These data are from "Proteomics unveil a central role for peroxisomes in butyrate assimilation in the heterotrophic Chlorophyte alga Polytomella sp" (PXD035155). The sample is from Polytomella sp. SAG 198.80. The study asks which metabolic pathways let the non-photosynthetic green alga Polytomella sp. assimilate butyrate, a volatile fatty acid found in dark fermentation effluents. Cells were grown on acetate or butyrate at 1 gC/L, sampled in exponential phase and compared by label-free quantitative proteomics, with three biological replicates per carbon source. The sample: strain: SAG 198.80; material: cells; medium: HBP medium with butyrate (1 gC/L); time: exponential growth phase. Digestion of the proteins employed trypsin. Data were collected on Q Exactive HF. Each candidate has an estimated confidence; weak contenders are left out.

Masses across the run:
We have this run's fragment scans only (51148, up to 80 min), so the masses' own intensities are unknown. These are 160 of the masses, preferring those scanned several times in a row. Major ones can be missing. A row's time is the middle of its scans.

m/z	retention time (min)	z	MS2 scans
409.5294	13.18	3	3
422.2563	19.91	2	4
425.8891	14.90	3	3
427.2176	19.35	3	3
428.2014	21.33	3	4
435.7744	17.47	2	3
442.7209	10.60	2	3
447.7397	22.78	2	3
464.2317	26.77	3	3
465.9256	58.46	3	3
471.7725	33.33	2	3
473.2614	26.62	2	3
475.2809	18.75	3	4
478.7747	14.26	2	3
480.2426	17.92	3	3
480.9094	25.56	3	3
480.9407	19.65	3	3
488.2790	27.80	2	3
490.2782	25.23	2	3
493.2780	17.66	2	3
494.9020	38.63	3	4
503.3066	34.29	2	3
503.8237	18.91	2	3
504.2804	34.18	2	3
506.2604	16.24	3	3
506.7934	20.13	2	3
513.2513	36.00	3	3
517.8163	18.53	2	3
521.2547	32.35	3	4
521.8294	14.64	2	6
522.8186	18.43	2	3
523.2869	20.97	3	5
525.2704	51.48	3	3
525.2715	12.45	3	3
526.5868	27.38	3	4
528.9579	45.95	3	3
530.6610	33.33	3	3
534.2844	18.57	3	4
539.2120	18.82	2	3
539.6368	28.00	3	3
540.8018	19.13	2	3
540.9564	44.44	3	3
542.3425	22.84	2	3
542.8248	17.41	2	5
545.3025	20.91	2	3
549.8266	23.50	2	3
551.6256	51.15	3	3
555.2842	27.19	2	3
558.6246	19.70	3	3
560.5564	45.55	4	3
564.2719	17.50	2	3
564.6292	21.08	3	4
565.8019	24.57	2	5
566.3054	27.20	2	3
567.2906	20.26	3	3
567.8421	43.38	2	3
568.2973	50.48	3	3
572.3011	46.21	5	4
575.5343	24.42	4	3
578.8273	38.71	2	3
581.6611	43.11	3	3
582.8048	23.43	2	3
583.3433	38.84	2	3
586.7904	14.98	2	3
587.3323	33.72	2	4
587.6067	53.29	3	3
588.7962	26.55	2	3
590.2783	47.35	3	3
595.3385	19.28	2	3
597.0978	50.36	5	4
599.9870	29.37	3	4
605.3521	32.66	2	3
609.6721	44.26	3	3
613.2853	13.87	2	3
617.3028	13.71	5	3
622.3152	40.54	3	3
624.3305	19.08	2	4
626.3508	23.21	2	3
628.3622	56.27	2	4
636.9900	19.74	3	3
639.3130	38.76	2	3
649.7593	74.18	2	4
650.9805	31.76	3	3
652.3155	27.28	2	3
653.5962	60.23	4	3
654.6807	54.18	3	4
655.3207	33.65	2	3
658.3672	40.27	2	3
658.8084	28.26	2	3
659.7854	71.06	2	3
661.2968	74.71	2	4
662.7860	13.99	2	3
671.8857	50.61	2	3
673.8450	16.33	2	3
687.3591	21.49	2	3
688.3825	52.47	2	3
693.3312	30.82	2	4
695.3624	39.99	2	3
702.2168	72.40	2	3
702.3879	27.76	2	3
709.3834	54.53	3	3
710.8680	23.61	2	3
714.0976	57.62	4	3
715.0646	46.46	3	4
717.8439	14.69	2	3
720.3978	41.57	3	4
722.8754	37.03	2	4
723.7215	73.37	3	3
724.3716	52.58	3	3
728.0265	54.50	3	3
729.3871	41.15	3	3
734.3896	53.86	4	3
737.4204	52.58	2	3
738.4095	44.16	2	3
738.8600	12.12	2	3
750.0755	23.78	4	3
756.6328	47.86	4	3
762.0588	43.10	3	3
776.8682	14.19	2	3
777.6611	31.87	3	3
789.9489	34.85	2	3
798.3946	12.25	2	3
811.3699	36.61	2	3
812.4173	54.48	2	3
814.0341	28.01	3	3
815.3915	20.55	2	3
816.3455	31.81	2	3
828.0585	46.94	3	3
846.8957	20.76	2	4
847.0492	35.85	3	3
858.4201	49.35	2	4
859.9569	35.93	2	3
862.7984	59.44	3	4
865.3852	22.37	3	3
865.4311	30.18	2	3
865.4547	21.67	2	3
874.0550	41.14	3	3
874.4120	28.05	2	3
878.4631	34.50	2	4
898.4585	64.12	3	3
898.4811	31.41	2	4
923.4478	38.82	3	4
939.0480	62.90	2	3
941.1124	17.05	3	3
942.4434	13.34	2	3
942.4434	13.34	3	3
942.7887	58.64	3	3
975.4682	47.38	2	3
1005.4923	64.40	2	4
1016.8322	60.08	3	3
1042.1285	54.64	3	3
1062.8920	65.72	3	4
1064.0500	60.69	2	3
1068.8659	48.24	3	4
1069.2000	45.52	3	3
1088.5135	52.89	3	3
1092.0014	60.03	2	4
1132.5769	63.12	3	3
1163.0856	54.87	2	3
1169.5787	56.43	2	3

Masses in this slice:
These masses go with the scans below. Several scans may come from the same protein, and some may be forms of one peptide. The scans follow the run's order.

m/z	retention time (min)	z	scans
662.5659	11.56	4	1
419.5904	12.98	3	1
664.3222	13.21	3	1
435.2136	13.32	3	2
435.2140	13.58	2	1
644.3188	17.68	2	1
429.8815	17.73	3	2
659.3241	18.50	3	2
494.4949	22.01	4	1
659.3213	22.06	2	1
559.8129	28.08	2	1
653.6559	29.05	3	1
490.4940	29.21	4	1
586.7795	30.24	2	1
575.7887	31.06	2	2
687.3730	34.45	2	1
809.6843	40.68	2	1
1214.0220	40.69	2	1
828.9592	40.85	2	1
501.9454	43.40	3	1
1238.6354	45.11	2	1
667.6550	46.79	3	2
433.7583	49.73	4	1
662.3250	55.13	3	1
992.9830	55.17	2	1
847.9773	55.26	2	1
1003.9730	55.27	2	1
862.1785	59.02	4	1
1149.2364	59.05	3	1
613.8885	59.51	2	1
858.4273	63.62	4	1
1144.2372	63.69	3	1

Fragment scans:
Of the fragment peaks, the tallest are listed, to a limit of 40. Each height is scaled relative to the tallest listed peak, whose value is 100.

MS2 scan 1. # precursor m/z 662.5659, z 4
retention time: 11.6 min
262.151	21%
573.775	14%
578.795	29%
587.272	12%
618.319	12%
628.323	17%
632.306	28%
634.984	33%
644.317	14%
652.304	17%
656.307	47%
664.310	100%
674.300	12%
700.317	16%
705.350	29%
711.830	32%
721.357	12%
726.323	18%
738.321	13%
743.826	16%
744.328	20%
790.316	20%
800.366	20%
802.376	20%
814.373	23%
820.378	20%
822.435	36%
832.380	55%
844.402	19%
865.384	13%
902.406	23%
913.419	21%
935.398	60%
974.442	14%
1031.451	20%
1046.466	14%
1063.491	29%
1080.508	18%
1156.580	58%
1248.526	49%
Matched peaks: none made
Shortlist: no peptide assigned

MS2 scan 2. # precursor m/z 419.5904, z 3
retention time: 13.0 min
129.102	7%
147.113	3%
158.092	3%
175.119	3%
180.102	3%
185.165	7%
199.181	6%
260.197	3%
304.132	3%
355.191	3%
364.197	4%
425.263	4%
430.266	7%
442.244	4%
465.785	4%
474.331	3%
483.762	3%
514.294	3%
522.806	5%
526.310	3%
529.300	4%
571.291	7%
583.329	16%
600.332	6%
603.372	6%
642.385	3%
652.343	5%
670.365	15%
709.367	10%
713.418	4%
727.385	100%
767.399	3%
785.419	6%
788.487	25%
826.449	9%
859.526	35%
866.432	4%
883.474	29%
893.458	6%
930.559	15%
Matched peaks:
m/z 147.113: y1 +K
m/z 260.197: y2 +I
m/z 474.331: y4 +TL
m/z 603.372: y5 +E
m/z 788.487: y7 +GK
m/z 859.526: y8 +A
m/z 430.266: y8++
m/z 930.559: y9 +A
m/z 465.785: y9++
m/z 522.806: y10++ +N
m/z 129.102: y1-H2O
m/z 514.294: y10-NH3++
m/z 185.165: a2
Shortlist:
  LVNAAGKETLIK - 99%

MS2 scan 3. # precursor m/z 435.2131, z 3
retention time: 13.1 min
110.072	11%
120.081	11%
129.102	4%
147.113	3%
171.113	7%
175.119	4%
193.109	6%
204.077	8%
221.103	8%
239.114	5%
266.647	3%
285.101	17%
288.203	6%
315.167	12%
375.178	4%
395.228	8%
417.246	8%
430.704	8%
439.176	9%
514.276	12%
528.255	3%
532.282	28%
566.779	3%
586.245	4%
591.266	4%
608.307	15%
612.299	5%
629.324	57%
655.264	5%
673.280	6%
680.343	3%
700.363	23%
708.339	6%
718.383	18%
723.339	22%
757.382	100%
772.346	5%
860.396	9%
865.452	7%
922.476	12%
Matched peaks:
m/z 147.113: y1 +K
m/z 395.228: y3 +TF
m/z 532.282: y4 +H
m/z 266.647: y4++
m/z 718.383: y6 +SV
m/z 865.452: y7 +F
m/z 922.476: y8 +G
m/z 285.101: b2 +HM[+15.9949]
m/z 439.176: b4 +PG
m/z 586.245: b5 +F
m/z 673.280: b6 +S
m/z 772.346: b7 +V
m/z 129.102: y1-H2O
m/z 514.276: y4-H2O
m/z 221.103: b2-CH4SO
m/z 375.178: b4-CH4SO
m/z 655.264: b6-H2O
m/z 110.072: imm(H)
m/z 120.081: imm(F)
Shortlist:
  HM[+15.9949]PGFSVHTFK - 99%

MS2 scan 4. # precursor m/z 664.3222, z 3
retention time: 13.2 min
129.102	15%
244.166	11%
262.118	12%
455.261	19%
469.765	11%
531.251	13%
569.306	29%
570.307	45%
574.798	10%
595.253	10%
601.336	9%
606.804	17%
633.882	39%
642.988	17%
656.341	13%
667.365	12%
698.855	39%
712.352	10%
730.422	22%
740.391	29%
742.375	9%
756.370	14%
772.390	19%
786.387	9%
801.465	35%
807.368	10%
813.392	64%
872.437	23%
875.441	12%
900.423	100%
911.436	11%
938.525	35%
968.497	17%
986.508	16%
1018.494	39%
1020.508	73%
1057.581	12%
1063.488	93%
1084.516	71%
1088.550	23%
Matched peaks:
m/z 244.166: y2 +PK
m/z 455.261: y4 +PN
m/z 730.422: y6 +FK
m/z 801.465: y7 +A
m/z 938.525: y8 +H
m/z 469.765: y8++
m/z 698.855: y12++
m/z 772.390: y13++ +F
m/z 595.253: b5
m/z 129.102: y1-H2O
m/z 740.391: y13-CH4SO++
m/z 642.988: precursor-CH4SO+++
Shortlist:
  DGM[+15.9949]KFPDM[+15.9949]VHAFKPNPK - 90%

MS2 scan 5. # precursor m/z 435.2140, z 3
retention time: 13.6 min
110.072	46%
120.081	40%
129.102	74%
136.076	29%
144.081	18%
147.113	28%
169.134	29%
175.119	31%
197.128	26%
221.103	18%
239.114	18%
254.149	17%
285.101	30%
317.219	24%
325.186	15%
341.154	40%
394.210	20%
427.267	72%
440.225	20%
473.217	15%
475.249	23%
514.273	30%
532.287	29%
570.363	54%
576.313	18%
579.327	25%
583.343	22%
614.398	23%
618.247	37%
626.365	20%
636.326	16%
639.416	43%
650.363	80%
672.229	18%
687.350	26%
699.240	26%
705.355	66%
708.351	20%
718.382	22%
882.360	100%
The same precursor as scan 3. Shared peaks include scan 3's b2, y1, y4 and y6.
Matched peaks:
m/z 147.113: y1 +K
m/z 532.287: y4 +HTF
m/z 718.382: y6 +SV
m/z 285.101: b2 +HM[+15.9949]
m/z 129.102: y1-H2O
m/z 514.273: y4-H2O
m/z 221.103: b2-CH4SO
m/z 708.351: b7-CH4SO
m/z 110.072: imm(H)
m/z 120.081: imm(F)
Shortlist:
  HM[+15.9949]PGFSVHTFK - 90%

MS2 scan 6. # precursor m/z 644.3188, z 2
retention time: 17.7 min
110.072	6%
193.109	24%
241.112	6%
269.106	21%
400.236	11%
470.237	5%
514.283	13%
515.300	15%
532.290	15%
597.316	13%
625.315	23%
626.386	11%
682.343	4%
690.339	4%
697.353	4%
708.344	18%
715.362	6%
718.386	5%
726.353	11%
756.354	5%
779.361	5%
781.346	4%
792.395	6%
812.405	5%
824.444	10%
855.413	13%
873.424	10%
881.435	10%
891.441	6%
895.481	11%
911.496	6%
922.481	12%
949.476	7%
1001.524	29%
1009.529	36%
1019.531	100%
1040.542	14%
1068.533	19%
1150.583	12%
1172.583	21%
Against scan 3, this peptide measures about 15.99 Da lighter. Recurring here: scan 3's y4, y6 and y8. Shifted by that mass: scan 3's b2 to 269.106, b7 to 756.354.
Matched peaks:
m/z 532.290: y4
m/z 718.386: y6 +SV
m/z 922.481: y8 +GF
m/z 1019.531: y9 +P
m/z 1150.583: y10 +M
m/z 269.106: b2 +HM
m/z 756.354: b7
m/z 514.283: y4-H2O
m/z 1001.524: y9-H2O
m/z 241.112: a2
m/z 625.315: int PGFSVH
m/z 110.072: imm(H)
Shortlist:
  HMPGFSVHTFK - 99%

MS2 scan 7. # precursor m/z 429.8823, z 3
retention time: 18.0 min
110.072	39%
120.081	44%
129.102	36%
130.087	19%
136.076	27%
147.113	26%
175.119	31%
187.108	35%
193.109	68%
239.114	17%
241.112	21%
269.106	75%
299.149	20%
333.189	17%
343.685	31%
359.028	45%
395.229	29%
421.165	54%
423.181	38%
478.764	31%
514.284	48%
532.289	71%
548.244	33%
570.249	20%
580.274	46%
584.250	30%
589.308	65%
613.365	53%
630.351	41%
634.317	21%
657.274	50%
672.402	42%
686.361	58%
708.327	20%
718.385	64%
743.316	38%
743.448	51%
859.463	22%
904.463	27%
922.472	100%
The same neutral mass as scan 6, at another charge and at about the same time. Shared peaks include that scan's b2, y4, y6 and y8.
Matched peaks:
m/z 147.113: y1 +K
m/z 395.229: y3 +TF
m/z 532.289: y4 +H
m/z 718.385: y6 +SV
m/z 922.472: y8 +GF
m/z 269.106: b2 +HM
m/z 423.181: b4 +PG
m/z 570.249: b5 +F
m/z 657.274: b6 +S
m/z 129.102: y1-H2O
m/z 130.087: y1-NH3
m/z 514.284: y4-H2O
m/z 904.463: y8-H2O
m/z 241.112: a2
m/z 187.108: int SV
m/z 239.114: int HT
m/z 110.072: imm(H)
m/z 120.081: imm(F)
Shortlist:
  HMPGFSVHTFK - 99%

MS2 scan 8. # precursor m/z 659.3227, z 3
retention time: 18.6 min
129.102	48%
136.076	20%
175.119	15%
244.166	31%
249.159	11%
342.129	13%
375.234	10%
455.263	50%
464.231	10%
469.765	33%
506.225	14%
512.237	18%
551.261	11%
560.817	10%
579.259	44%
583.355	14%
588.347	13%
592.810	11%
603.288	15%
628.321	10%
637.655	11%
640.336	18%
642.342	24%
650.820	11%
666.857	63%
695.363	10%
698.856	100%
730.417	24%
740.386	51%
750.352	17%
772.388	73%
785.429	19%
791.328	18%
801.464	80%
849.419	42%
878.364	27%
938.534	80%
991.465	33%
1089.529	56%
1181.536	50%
Matched peaks:
m/z 244.166: y2 +PK
m/z 455.263: y4 +PN
m/z 583.355: y5 +K
m/z 730.417: y6 +F
m/z 801.464: y7 +A
m/z 938.534: y8 +H
m/z 469.765: y8++
m/z 592.810: y10++ +M[+15.9949]V
m/z 698.856: y12++ +PD
m/z 772.388: y13++ +F
m/z 579.259: b5
m/z 791.328: b7 +PD
m/z 129.102: y1-H2O
m/z 560.817: y10-CH4SO++
m/z 666.857: y12-CH4SO++
m/z 740.386: y13-CH4SO++
m/z 1181.536: b11-CH4SO
m/z 551.261: a5
m/z 637.655: precursor-CH4SO+++
m/z 464.231: int GMKF
Shortlist:
  DGMKFPDM[+15.9949]VHAFKPNPK picked at isotope +1 - 99%

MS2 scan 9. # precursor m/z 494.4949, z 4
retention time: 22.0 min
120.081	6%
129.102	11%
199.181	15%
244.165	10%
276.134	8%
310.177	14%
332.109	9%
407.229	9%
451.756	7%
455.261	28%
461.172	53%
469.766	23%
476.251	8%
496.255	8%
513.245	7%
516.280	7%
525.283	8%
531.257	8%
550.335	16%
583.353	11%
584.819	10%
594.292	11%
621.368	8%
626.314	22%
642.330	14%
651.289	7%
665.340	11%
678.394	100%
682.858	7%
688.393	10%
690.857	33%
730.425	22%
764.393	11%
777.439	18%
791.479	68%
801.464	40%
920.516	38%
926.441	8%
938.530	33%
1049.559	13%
Relative to scan 4, the neutral mass is about 15.99 Da lighter. Recurring here: scan 4's y2, y4, y6, y7, y8 and y8++. Moved by the same mass, divided by the ion's charge: that scan's y12++ to 690.857, y13++ to 764.393.
Matched peaks:
m/z 244.165: y2 +PK
m/z 455.261: y4 +PN
m/z 583.353: y5 +K
m/z 730.425: y6 +F
m/z 801.464: y7 +A
m/z 938.530: y8 +H
m/z 469.766: y8++
m/z 584.819: y10++ +MV
m/z 642.330: y11++ +D
m/z 690.857: y12++ +P
m/z 764.393: y13++ +F
m/z 129.102: y1-H2O
m/z 531.257: b5-CH4SO
m/z 461.172: b8-NH3++
m/z 651.289: int PDMVHA
m/z 120.081: imm(F)
Shortlist:
  DGM[+15.9949]KFPDMVHAFKPNPK - 99%

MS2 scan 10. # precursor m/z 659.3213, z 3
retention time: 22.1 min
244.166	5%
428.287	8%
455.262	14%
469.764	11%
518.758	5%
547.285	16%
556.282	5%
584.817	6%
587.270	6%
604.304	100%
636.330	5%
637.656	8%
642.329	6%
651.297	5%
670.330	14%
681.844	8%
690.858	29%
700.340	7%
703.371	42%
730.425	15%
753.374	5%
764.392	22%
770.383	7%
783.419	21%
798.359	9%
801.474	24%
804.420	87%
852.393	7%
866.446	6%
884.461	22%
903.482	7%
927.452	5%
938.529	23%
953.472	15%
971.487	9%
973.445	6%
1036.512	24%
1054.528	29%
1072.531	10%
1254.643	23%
Matched peaks:
m/z 244.166: y2 +PK
m/z 455.262: y4 +PN
m/z 730.425: y6 +FK
m/z 938.529: y8 +HA
m/z 469.764: y8++
m/z 584.817: y10++ +MV
m/z 642.329: y11++ +D
m/z 690.858: y12++ +P
m/z 764.392: y13++ +F
m/z 973.445: b9-CH4SO
m/z 637.656: precursor-CH4SO+++
m/z 651.297: int PDMVHA
Shortlist:
  DGM[+15.9949]KFPDMVHAFKPNPK picked at isotope +1 - 99%

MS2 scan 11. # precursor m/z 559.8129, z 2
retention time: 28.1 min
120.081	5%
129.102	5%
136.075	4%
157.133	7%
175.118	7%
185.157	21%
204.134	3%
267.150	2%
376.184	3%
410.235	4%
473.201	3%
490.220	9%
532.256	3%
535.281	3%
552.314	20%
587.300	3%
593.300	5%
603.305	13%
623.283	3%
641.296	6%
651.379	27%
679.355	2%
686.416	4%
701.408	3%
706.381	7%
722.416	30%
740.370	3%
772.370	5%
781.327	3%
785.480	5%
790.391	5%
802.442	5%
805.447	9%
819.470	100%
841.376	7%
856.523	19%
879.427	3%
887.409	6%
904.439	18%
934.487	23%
Matched peaks:
m/z 175.118: y1 +R
m/z 552.314: y4 +YTL
m/z 651.379: y5 +V
m/z 722.416: y6 +A
m/z 819.470: y7 +P
m/z 410.235: y7++
m/z 934.487: y8 +D
m/z 535.281: y4-NH3
m/z 802.442: y7-NH3
m/z 157.133: a2
m/z 136.075: imm(Y)
Shortlist:
  ALDPAVYTLR - 99%

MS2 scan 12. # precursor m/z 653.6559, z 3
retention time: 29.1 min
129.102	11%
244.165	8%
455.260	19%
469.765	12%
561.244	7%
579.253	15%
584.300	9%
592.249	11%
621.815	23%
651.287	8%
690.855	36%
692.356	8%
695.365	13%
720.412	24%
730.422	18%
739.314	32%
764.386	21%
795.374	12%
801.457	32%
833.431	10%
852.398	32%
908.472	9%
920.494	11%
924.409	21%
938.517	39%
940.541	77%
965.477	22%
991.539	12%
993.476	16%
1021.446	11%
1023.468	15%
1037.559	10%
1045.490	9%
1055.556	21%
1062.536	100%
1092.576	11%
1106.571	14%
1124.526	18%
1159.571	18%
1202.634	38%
Against scan 9, the neutral mass is about 16.00 Da lighter. Shared peaks include that scan's y2, y4, y6, y7, y8, y8++, y12++ and y13++.
Matched peaks:
m/z 244.165: y2 +PK
m/z 455.260: y4 +PN
m/z 730.422: y6 +FK
m/z 801.457: y7 +A
m/z 938.517: y8 +H
m/z 469.765: y8++
m/z 690.855: y12++
m/z 764.386: y13++ +F
m/z 579.253: b5
m/z 1021.446: b9
m/z 129.102: y1-H2O
m/z 561.244: b5-H2O
m/z 651.287: int PDMVHA
Shortlist:
  DGMKFPDMVHAFKPNPK - 90%

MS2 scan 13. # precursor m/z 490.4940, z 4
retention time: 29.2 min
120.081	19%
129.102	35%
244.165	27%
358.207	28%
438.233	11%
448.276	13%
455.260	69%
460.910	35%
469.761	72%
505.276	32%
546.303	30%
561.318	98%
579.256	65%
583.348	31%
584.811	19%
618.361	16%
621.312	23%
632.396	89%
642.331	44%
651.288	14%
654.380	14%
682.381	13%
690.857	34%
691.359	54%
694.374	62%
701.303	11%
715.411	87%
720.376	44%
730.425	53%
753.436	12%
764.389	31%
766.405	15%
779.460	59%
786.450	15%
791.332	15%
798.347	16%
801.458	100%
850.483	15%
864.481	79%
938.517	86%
Same neutral mass as scan 12, at another charge and at about the same time. Recurring here: scan 12's y2, y4, y6, y7, y8, y8++, y12++ and y13++.
Matched peaks:
m/z 244.165: y2 +PK
m/z 358.207: y3 +N
m/z 455.260: y4 +P
m/z 583.348: y5 +K
m/z 730.425: y6 +F
m/z 801.458: y7 +A
m/z 938.517: y8 +H
m/z 469.761: y8++
m/z 584.811: y10++ +MV
m/z 642.331: y11++ +D
m/z 690.857: y12++ +P
m/z 460.910: y12+++
m/z 764.389: y13++ +F
m/z 579.256: b5
m/z 791.332: b7 +PD
m/z 129.102: y1-H2O
m/z 438.233: y4-NH3
m/z 651.288: int PDMVHA
m/z 120.081: imm(F)
m/z 691.359: y12++ isotope
Shortlist:
  DGMKFPDMVHAFKPNPK - 99%

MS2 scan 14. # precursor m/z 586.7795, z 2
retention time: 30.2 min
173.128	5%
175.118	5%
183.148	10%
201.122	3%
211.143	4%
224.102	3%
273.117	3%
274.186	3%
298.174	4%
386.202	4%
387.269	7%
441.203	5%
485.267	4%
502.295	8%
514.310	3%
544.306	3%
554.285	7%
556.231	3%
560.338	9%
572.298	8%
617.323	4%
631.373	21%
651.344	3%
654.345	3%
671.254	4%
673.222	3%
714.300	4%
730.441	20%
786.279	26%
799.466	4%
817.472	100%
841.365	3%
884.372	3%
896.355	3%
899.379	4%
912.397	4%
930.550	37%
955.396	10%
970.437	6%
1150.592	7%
Matched peaks:
m/z 175.118: y1 +R
m/z 274.186: y2 +V
m/z 387.269: y3 +I
m/z 502.295: y4 +D
m/z 617.323: y5 +D
m/z 201.122: b2 +SL
m/z 556.231: b5 +AFD[+21.9819]
m/z 671.254: b6 +D
m/z 786.279: b7 +D
m/z 899.379: b8 +I
m/z 485.267: y4-NH3
m/z 884.372: y7-NH3
m/z 955.396: y8-NH3
m/z 173.128: a2
Shortlist:
  SLAFDDDIVR + a sodium ion in place of a proton (+21.982 Da) (site open) - 90%

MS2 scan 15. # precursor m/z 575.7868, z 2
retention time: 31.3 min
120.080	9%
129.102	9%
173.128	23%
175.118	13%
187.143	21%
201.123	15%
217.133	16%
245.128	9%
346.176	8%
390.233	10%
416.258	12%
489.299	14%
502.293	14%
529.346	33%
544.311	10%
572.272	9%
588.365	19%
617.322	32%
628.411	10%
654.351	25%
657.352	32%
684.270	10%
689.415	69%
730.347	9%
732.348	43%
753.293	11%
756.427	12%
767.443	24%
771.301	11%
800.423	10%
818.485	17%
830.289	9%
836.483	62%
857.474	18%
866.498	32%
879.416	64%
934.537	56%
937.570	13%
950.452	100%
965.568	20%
Compared with scan 14, this peptide measures about 21.99 Da lighter. Recurring here: scan 14's b2, y1, y4 and y5.
Matched peaks:
m/z 175.118: y1 +R
m/z 502.293: y4 +DIV
m/z 617.322: y5 +D
m/z 732.348: y6 +D
m/z 879.416: y7 +F
m/z 950.452: y8 +A
m/z 201.123: b2 +SL
m/z 173.128: a2
m/z 120.080: imm(F)
Shortlist:
  SLAFDDDIVR - 90%
Probably mixed in: TIPFTVVATAK/2 at m/z 574.34, with y4 390.233, y5 489.299, y6 588.365, y7 689.415, y8 836.483

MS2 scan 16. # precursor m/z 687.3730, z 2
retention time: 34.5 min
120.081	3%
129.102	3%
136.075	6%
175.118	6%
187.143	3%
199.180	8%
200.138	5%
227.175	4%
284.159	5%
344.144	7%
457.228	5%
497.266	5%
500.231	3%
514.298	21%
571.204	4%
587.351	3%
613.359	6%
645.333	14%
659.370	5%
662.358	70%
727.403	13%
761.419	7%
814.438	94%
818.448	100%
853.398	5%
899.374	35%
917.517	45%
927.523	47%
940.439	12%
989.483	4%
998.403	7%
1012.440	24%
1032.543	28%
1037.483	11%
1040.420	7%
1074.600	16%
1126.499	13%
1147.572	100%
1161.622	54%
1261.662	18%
Matched peaks:
m/z 175.118: y1 +R
m/z 662.358: y5
m/z 761.419: y6 +V
m/z 818.448: y7 +G
m/z 917.517: y8 +V
m/z 1032.543: y9 +D
m/z 1147.572: y10 +D
m/z 227.175: b2 +IL
m/z 457.228: b4 +DD
m/z 645.333: y5-NH3
m/z 199.180: a2
m/z 344.144: int LDD
m/z 136.075: imm(Y)
Shortlist:
  ILDDVGVPLNYR - 99%

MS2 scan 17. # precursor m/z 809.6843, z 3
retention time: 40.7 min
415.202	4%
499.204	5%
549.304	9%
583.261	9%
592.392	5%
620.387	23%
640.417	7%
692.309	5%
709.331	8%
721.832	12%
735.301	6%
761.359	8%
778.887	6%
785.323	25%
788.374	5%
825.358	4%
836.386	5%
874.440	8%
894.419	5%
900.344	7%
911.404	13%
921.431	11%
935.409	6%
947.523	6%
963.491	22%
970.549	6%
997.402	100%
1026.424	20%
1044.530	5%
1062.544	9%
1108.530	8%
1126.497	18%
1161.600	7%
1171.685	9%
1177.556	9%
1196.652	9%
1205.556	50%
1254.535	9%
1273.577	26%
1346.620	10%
Matched peaks:
m/z 583.261: y4
m/z 785.323: y6 +SD
m/z 900.344: y7 +D
m/z 997.402: y8 +P
m/z 499.204: y8++
m/z 1254.535: y11 +GSI
m/z 735.301: b8-NH3
Shortlist:
  NFFGSGAAAEGYGSIPDSDTFC[+57.0215]R picked at isotope +1 - 60%

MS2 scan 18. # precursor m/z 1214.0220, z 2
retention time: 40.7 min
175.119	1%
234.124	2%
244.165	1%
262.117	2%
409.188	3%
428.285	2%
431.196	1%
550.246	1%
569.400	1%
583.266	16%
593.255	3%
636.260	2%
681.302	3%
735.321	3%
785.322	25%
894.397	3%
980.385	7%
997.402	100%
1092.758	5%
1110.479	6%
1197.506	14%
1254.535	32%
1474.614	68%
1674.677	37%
Matched peaks:
m/z 175.119: y1 +R
m/z 583.266: y4 +TFC[+57.0215]
m/z 785.322: y6 +SD
m/z 997.402: y8 +PD
m/z 1110.479: y9 +I
m/z 1197.506: y10 +S
m/z 1254.535: y11 +G
m/z 1474.614: y13 +GY
m/z 1674.677: y15 +AE
m/z 262.117: b2 +NF
m/z 409.188: b3 +F
m/z 681.302: b7
m/z 980.385: y8-NH3
m/z 735.321: b8-NH3
m/z 234.124: a2
Shortlist:
  NFFGSGAAAEGYGSIPDSDTFC[+57.0215]R picked at isotope +1 - 99%

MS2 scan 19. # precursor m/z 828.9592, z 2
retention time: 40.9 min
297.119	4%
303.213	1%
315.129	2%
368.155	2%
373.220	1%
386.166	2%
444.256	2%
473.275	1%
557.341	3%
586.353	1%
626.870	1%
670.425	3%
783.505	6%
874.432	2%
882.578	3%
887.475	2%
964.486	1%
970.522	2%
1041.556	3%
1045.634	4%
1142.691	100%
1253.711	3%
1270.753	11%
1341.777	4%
Matched peaks: none made
Shortlist: no confident match

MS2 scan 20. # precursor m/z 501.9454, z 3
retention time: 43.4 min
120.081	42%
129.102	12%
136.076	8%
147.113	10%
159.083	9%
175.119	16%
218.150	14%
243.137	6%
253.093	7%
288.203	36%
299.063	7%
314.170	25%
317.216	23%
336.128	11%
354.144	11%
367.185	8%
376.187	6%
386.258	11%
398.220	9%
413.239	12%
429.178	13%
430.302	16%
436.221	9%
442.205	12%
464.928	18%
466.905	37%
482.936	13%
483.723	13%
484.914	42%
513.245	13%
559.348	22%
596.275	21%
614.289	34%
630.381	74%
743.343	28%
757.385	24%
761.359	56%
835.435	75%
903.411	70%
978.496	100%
Matched peaks:
m/z 147.113: y1 +K
m/z 218.150: y2 +A
m/z 317.216: y3 +V
m/z 430.302: y4 +I
m/z 559.348: y5 +E
m/z 630.381: y6 +A
m/z 398.220: b3 +FLH
m/z 513.245: b4 +D
m/z 614.289: b5 +T
m/z 761.359: b6 +F
m/z 129.102: y1-H2O
m/z 743.343: b6-H2O
m/z 314.170: int LAE
m/z 413.239: int AEIV
m/z 120.081: imm(F)
Shortlist:
  FLHDTFLAEIVAK - 99%

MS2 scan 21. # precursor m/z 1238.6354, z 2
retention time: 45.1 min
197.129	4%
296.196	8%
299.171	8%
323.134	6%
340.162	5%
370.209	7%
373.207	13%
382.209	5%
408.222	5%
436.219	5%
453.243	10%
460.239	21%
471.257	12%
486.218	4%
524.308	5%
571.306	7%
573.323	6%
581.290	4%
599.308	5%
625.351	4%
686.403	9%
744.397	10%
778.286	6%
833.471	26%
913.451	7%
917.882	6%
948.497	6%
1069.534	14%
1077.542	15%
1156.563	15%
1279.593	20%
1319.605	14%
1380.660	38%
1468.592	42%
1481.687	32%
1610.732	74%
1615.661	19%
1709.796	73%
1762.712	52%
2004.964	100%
Matched peaks:
m/z 373.207: y3 +PEK
m/z 460.239: y4 +S
m/z 573.323: y5 +L
m/z 686.403: y6 +L
m/z 833.471: y7 +F
m/z 948.497: y8 +D
m/z 1077.542: y9 +E
m/z 1279.593: y11 +SD
m/z 1380.660: y12 +T
m/z 1481.687: y13 +T
m/z 1610.732: y14 +E
m/z 1709.796: y15 +V
m/z 2004.964: y18 +PVV
m/z 299.171: b3 +LAN
m/z 370.209: b4 +A
m/z 471.257: b5 +T
m/z 453.243: b5-H2O
m/z 197.129: int PV
m/z 296.196: int PVV
m/z 524.308: int PVVVE
m/z 625.351: int PVVVET
Shortlist:
  LANATPVVVETTSDEDFLLSPEK picked at isotope +1 - 99%

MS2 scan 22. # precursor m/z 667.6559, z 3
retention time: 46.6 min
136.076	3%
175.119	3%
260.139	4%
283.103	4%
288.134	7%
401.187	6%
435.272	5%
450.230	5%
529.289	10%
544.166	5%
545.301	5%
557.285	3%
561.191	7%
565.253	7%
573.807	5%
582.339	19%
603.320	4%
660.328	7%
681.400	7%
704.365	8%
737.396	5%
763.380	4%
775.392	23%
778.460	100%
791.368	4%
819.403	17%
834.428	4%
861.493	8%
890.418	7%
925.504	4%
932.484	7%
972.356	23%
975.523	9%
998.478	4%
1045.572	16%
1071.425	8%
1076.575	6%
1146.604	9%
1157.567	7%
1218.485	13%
Matched peaks:
m/z 175.119: y1 +R
m/z 435.272: y3 +FI
m/z 582.339: y4 +F
m/z 778.460: y6 +PV
m/z 861.493: y7-CH4SO
m/z 1146.604: y10-CH4SO
m/z 283.103: b3-H2O
m/z 561.191: b5-H2O
m/z 136.076: imm(Y)
Shortlist:
  EGNYDLVGNNM[+15.9949]PVFFIR - 90%

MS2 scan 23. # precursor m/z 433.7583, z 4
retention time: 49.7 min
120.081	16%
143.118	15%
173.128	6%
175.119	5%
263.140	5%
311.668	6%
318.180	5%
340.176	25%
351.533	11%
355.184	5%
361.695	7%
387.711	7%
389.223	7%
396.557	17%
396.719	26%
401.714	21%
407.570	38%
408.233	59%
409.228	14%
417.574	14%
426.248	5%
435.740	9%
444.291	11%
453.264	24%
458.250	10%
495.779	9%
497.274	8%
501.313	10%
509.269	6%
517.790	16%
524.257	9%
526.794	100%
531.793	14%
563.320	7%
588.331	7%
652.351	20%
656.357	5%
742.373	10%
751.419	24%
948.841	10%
Matched peaks:
m/z 175.119: y1 +R
m/z 409.228: y3 +HP
m/z 524.257: y4 +D
m/z 652.351: y5 +K
m/z 751.419: y6 +V
m/z 497.274: y8++ +EI
m/z 173.128: a2
Shortlist:
  SLLLQLAEIVKDHPR - 90%

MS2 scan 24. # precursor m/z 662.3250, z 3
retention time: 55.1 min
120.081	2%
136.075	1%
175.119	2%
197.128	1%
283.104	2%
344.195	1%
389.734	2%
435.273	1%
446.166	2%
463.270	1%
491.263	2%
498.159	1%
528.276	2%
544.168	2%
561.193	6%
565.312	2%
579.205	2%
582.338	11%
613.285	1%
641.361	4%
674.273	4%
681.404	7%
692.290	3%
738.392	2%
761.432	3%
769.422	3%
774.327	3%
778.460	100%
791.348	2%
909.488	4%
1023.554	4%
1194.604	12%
Compared with scan 22, this peptide measures about 15.99 Da lighter. The peaks in common include scan 22's y1, y3, y4 and y6.
Matched peaks:
m/z 175.119: y1 +R
m/z 435.273: y3 +FI
m/z 582.338: y4 +F
m/z 681.404: y5 +V
m/z 778.460: y6 +P
m/z 389.734: y6++
m/z 909.488: y7 +M
m/z 1023.554: y8 +N
m/z 1194.604: y10 +GN
m/z 579.205: b5
m/z 692.290: b6 +L
m/z 791.348: b7 +V
m/z 565.312: y4-NH3
m/z 761.432: y6-NH3
m/z 283.104: b3-H2O
m/z 446.166: b4-H2O
m/z 561.193: b5-H2O
m/z 674.273: b6-H2O
m/z 774.327: b7-NH3
m/z 197.128: int PV
m/z 344.195: int PVF
m/z 491.263: int PVFF
m/z 120.081: imm(F)
m/z 136.075: imm(Y)
Shortlist:
  EGNYDLVGNNMPVFFIR - 99%

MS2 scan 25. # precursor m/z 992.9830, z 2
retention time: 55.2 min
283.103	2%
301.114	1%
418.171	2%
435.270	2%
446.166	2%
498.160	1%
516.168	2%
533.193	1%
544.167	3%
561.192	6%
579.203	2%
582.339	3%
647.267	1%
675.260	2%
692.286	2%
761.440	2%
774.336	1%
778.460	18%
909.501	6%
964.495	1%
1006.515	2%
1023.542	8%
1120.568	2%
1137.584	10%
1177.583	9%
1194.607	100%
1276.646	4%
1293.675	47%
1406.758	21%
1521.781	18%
Same neutral mass as scan 24, in a different charge state and at about the same time. Shared peaks include that scan's b5, b6, y3, y4, y6, y7, y8 and y10.
Matched peaks:
m/z 435.270: y3 +FIR
m/z 582.339: y4 +F
m/z 778.460: y6 +PV
m/z 909.501: y7 +M
m/z 1023.542: y8 +N
m/z 1137.584: y9 +N
m/z 1194.607: y10 +G
m/z 1293.675: y11 +V
m/z 1406.758: y12 +L
m/z 1521.781: y13 +D
m/z 301.114: b3 +EGN
m/z 579.203: b5 +YD
m/z 692.286: b6 +L
m/z 1006.515: y8-NH3
m/z 1120.568: y9-NH3
m/z 1177.583: y10-NH3
m/z 1276.646: y11-NH3
m/z 283.103: b3-H2O
m/z 446.166: b4-H2O
m/z 561.192: b5-H2O
m/z 675.260: b6-NH3
m/z 774.336: b7-NH3
Shortlist:
  EGNYDLVGNNMPVFFIR - 99%

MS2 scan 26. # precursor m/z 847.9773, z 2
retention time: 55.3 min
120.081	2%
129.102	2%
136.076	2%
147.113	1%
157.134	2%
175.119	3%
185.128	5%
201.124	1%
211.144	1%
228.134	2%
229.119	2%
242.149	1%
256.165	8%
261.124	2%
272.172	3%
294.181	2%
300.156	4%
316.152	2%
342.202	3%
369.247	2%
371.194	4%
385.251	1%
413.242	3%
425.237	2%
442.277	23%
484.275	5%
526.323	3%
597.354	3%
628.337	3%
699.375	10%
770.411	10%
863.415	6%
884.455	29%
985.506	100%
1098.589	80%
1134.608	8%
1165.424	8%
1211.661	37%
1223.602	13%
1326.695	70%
Matched peaks:
m/z 175.119: y1 +R
m/z 272.172: y2 +P
m/z 385.251: y3 +L
m/z 442.277: y4 +G
m/z 628.337: y6 +AD
m/z 699.375: y7 +A
m/z 770.411: y8 +A
m/z 884.455: y9 +N
m/z 985.506: y10 +T
m/z 1098.589: y11 +L
m/z 1211.661: y12 +L
m/z 1326.695: y13 +D
m/z 185.128: b2 +LA
m/z 256.165: b3 +A
m/z 369.247: b4 +L
m/z 484.275: b5 +D
m/z 597.354: b6 +L
m/z 157.134: a2
m/z 201.124: int LD-CO
m/z 211.144: int LP
m/z 229.119: int LD
m/z 300.156: int ALD
m/z 342.202: int LDL
m/z 371.194: int AALD
Shortlist:
  LAALDLLTNAAADGLPR - 99%

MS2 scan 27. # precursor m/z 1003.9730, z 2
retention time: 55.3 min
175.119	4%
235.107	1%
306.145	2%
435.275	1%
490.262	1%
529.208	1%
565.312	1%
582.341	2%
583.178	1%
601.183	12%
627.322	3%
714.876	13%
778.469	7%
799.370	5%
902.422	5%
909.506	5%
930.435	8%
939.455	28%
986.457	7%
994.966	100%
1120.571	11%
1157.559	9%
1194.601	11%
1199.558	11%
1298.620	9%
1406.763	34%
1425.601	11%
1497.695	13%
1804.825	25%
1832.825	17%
Against scan 24, this peptide measures about 21.98 Da heavier. Shared peaks include scan 24's y1, y3, y4, y6, y7 and y10. Moved by the same mass: that scan's b5 to 601.183.
Matched peaks:
m/z 175.119: y1 +R
m/z 435.275: y3 +FI
m/z 582.341: y4 +F
m/z 778.469: y6 +PV
m/z 909.506: y7 +M
m/z 1194.601: y10 +GNN
m/z 1406.763: y12 +LV
m/z 939.455: y16++
m/z 601.183: b5
m/z 1425.601: b13
m/z 1832.825: b16 +FFI
m/z 565.312: y4-NH3
m/z 1120.571: y9-NH3
m/z 902.422: y15-NH3++
m/z 930.435: y16-H2O++
m/z 583.178: b5-H2O
m/z 1804.825: a16
m/z 994.966: precursor-H2O++
Shortlist:
  EGNYDLVGNNMPVFFIR with a sodium ion in place of a proton (+21.982 Da); the site is not settled - 90%

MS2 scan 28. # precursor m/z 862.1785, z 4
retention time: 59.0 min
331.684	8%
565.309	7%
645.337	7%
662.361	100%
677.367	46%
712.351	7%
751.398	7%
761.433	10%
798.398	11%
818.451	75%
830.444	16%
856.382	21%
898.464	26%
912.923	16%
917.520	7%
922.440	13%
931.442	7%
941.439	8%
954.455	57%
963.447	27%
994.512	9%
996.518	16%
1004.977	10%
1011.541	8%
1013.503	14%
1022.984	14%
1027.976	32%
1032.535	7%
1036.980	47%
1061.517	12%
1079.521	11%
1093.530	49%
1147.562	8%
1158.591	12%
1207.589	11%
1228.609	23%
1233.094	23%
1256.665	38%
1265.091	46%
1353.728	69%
Against scan 16, the neutral mass is about 2071.95 Da heavier. Recurring here: that scan's y5, y6, y7 and y8.
Matched peaks:
m/z 565.309: y4
m/z 662.361: y5 +P
m/z 331.684: y5++
m/z 761.433: y6 +V
m/z 818.451: y7 +G
m/z 917.520: y8 +V
m/z 856.382: b14++
m/z 912.923: b15++ +L
m/z 963.447: b16++ +T
m/z 1036.980: b17++ +F
m/z 1093.530: b18++ +I
m/z 1207.589: b20++ +LD
m/z 1265.091: b21++ +D
m/z 645.337: y5-NH3
m/z 1027.976: b17-H2O++
Shortlist:
  ILDFLSHQPESC[+57.0215]HM[+15.9949]LTFILDDVGVPLNYR - 90%

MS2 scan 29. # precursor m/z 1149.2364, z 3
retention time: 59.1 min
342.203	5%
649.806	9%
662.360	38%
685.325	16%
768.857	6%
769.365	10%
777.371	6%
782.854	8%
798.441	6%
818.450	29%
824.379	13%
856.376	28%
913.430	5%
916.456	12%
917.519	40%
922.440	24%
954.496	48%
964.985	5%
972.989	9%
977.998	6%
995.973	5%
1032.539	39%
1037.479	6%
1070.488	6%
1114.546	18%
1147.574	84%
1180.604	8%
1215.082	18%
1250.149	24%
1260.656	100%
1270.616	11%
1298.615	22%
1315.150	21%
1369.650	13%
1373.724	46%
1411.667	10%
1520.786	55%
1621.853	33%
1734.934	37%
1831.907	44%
The same neutral mass as scan 28, in a different charge state and at about the same time. The peaks in common include that scan's b14++, y5, y7 and y8.
Matched peaks:
m/z 662.360: y5
m/z 818.450: y7 +GV
m/z 917.519: y8 +V
m/z 1032.539: y9 +D
m/z 1147.574: y10 +D
m/z 1260.656: y11 +L
m/z 1373.724: y12 +I
m/z 1520.786: y13 +F
m/z 1621.853: y14 +T
m/z 1734.934: y15 +L
m/z 342.203: b3 +ILD
m/z 954.496: b8
m/z 1180.604: b10 +PE
m/z 782.854: b13++ +SC[+57.0215]H
m/z 856.376: b14++ +M[+15.9949]
Shortlist:
  ILDFLSHQPESC[+57.0215]HM[+15.9949]LTFILDDVGVPLNYR - 99%

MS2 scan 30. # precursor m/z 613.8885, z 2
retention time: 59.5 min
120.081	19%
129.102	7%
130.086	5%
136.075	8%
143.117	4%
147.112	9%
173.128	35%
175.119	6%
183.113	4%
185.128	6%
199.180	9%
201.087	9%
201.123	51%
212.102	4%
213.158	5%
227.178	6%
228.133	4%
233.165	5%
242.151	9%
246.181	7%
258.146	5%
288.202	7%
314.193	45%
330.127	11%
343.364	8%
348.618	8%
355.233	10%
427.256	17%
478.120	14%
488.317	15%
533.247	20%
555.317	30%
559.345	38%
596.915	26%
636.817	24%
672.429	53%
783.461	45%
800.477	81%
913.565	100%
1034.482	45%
Matched peaks:
m/z 147.112: y1 +K
m/z 246.181: y2 +V
m/z 559.345: y5 +AEI
m/z 672.429: y6 +L
m/z 800.477: y7 +Q
m/z 913.565: y8 +L
m/z 201.123: b2 +SL
m/z 129.102: y1-H2O
m/z 130.086: y1-NH3
m/z 783.461: y7-NH3
m/z 183.113: b2-H2O
m/z 173.128: a2
m/z 185.128: int LA
m/z 201.087: int AE
m/z 213.158: int IV
m/z 242.151: int LQ
m/z 355.233: int LLQ
m/z 427.256: int LAEI
Shortlist:
  SLLLQLAEIVK - 99%

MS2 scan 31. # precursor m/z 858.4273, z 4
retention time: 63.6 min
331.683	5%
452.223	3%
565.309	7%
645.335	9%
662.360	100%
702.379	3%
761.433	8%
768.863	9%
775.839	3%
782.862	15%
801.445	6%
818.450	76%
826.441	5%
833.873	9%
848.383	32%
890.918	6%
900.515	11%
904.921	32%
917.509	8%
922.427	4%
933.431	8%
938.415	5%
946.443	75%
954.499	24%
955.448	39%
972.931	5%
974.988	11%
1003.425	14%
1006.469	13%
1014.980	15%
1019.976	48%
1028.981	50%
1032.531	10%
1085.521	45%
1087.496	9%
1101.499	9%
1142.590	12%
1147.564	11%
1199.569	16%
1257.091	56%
Matched peaks:
m/z 452.223: y3 +NYR
m/z 565.309: y4 +L
m/z 662.360: y5 +P
m/z 331.683: y5++
m/z 761.433: y6 +V
m/z 818.450: y7 +G
m/z 917.509: y8 +V
m/z 1147.564: y10 +DD
m/z 826.441: b7
m/z 954.499: b8 +Q
m/z 782.862: b13++
m/z 848.383: b14++ +M
m/z 904.921: b15++ +L
m/z 955.448: b16++ +T
m/z 1028.981: b17++ +F
m/z 1085.521: b18++ +I
m/z 1199.569: b20++ +LD
m/z 1257.091: b21++ +D
m/z 645.335: y5-NH3
m/z 946.443: b16-H2O++
m/z 1019.976: b17-H2O++
Shortlist:
  ILDFLSHQPESC[+57.0215]HMLTFILDDVGVPLNYR picked at isotope +1 - 99%

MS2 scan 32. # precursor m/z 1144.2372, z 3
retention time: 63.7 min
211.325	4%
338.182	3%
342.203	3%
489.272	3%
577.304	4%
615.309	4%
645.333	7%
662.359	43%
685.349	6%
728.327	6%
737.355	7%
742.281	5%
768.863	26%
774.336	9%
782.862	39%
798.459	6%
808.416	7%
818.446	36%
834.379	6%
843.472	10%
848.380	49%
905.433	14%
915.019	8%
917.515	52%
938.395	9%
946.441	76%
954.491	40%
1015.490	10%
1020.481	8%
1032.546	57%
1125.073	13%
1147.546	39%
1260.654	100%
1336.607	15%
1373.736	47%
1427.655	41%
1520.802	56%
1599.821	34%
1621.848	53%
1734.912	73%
Matched peaks:
m/z 338.182: y2 +YR
m/z 662.359: y5 +PLN
m/z 818.446: y7 +GV
m/z 917.515: y8 +V
m/z 1032.546: y9 +D
m/z 1260.654: y11 +LD
m/z 1373.736: y12 +I
m/z 1520.802: y13 +F
m/z 1621.848: y14 +T
m/z 1734.912: y15 +L
m/z 342.203: b3 +ILD
m/z 489.272: b4 +F
m/z 954.491: b8
m/z 1427.655: b12
m/z 782.862: b13++ +H
m/z 848.380: b14++ +M
m/z 645.333: y5-NH3
m/z 774.336: b13-NH3++
m/z 946.441: b16-H2O++
m/z 1020.481: b17-NH3++
Shortlist:
  ILDFLSHQPESC[+57.0215]HMLTFILDDVGVPLNYR picked at isotope +1 - 99%

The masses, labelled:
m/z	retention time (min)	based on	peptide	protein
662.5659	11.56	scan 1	unknown	-
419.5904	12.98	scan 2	LVNAAGKETLIK	catalase (A0A7S0VC05)
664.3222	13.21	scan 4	DGM[+15.9949]KFPDM[+15.9949]VHAFKPNPK	catalase (A0A7S0VC05)
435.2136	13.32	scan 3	HM[+15.9949]PGFSVHTFK	catalase (A0A7S0VC05)
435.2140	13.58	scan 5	HM[+15.9949]PGFSVHTFK	catalase (A0A7S0VC05)
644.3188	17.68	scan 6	HMPGFSVHTFK	catalase (A0A7S0VC05)
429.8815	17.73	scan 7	HMPGFSVHTFK	catalase (A0A7S0VC05)
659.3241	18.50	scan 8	DGMKFPDM[+15.9949]VHAFKPNPK picked at isotope +1	catalase (A0A7S0VC05)
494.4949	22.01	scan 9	DGM[+15.9949]KFPDMVHAFKPNPK	catalase (A0A7S0VC05)
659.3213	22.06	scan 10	DGM[+15.9949]KFPDMVHAFKPNPK picked at isotope +1	catalase (A0A7S0VC05)
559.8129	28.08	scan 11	ALDPAVYTLR	Aminotransferase class I/classII large domain-containing protein (A0A7S0UML8)
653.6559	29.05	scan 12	DGMKFPDMVHAFKPNPK	catalase (A0A7S0VC05)
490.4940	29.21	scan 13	DGMKFPDMVHAFKPNPK	catalase (A0A7S0VC05)
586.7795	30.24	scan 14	SLAFDDDIVR, carrying a sodium ion in place of a proton (+21.982 Da) at an undetermined site	catalase (A0A7S0VC05)
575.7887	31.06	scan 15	SLAFDDDIVR	catalase (A0A7S0VC05)
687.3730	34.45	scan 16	ILDDVGVPLNYR	catalase (A0A7S0VC05)
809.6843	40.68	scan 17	NFFGSGAAAEGYGSIPDSDTFC[+57.0215]R picked at isotope +1 (uncertain)	Aminotransferase class I/classII large domain-containing protein (A0A7S0UML8), if the peptide is right
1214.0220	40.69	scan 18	NFFGSGAAAEGYGSIPDSDTFC[+57.0215]R picked at isotope +1	Aminotransferase class I/classII large domain-containing protein (A0A7S0UML8)
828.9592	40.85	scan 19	unknown	-
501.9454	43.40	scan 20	FLHDTFLAEIVAK	SEC63 domain-containing protein (A0A7S0VCB6)
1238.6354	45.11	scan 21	LANATPVVVETTSDEDFLLSPEK picked at isotope +1	Aminotransferase class I/classII large domain-containing protein (A0A7S0UML8)
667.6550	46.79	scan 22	EGNYDLVGNNM[+15.9949]PVFFIR	catalase (A0A7S0VC05)
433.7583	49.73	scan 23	SLLLQLAEIVKDHPR	Aminotransferase class I/classII large domain-containing protein (A0A7S0UML8)
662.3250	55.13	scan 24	EGNYDLVGNNMPVFFIR	catalase (A0A7S0VC05)
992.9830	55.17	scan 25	EGNYDLVGNNMPVFFIR	catalase (A0A7S0VC05)
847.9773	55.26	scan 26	LAALDLLTNAAADGLPR	SEC63 domain-containing protein (A0A7S0VCB6)
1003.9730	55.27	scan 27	EGNYDLVGNNMPVFFIR with a sodium ion in place of a proton (+21.982 Da); the site is not settled	catalase (A0A7S0VC05)
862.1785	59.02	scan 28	ILDFLSHQPESC[+57.0215]HM[+15.9949]LTFILDDVGVPLNYR	catalase (A0A7S0VC05)
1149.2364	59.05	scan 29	ILDFLSHQPESC[+57.0215]HM[+15.9949]LTFILDDVGVPLNYR	catalase (A0A7S0VC05)
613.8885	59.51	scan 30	SLLLQLAEIVK	Aminotransferase class I/classII large domain-containing protein (A0A7S0UML8)
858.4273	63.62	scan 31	ILDFLSHQPESC[+57.0215]HMLTFILDDVGVPLNYR picked at isotope +1	catalase (A0A7S0VC05)
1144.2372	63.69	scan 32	ILDFLSHQPESC[+57.0215]HMLTFILDDVGVPLNYR picked at isotope +1	catalase (A0A7S0VC05)

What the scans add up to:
- Scans 2, 3, 4, 5, 6, 7, 8, 9, 10, 12, 13, 14, 15, 16, 22, 24, 25, 27, 28, 29, 31 and 32: 7 peptides of catalase (PPAR00522_LOCUS17514, A0A7S0VC05, Polytomella parva). These scans cover residues 17-50, 59-110 and 121-130 of its 185 residues.
- Scans 11, 18, 21, 23 and 30: 5 peptides of Aminotransferase class I/classII large domain-containing protein (PPAR00522_LOCUS736, A0A7S0UML8, Polytomella parva). These scans cover residues 180-202, 230-244, 380-402 and 445-454 of its 456 residues. Scan 17 may belong here too.
- Scans 20 and 26: 2 peptides of SEC63 domain-containing protein (PPAR00522_LOCUS18188, A0A7S0VCB6, Polytomella parva). These scans cover residues 20-36 and 227-239 of its 539 residues.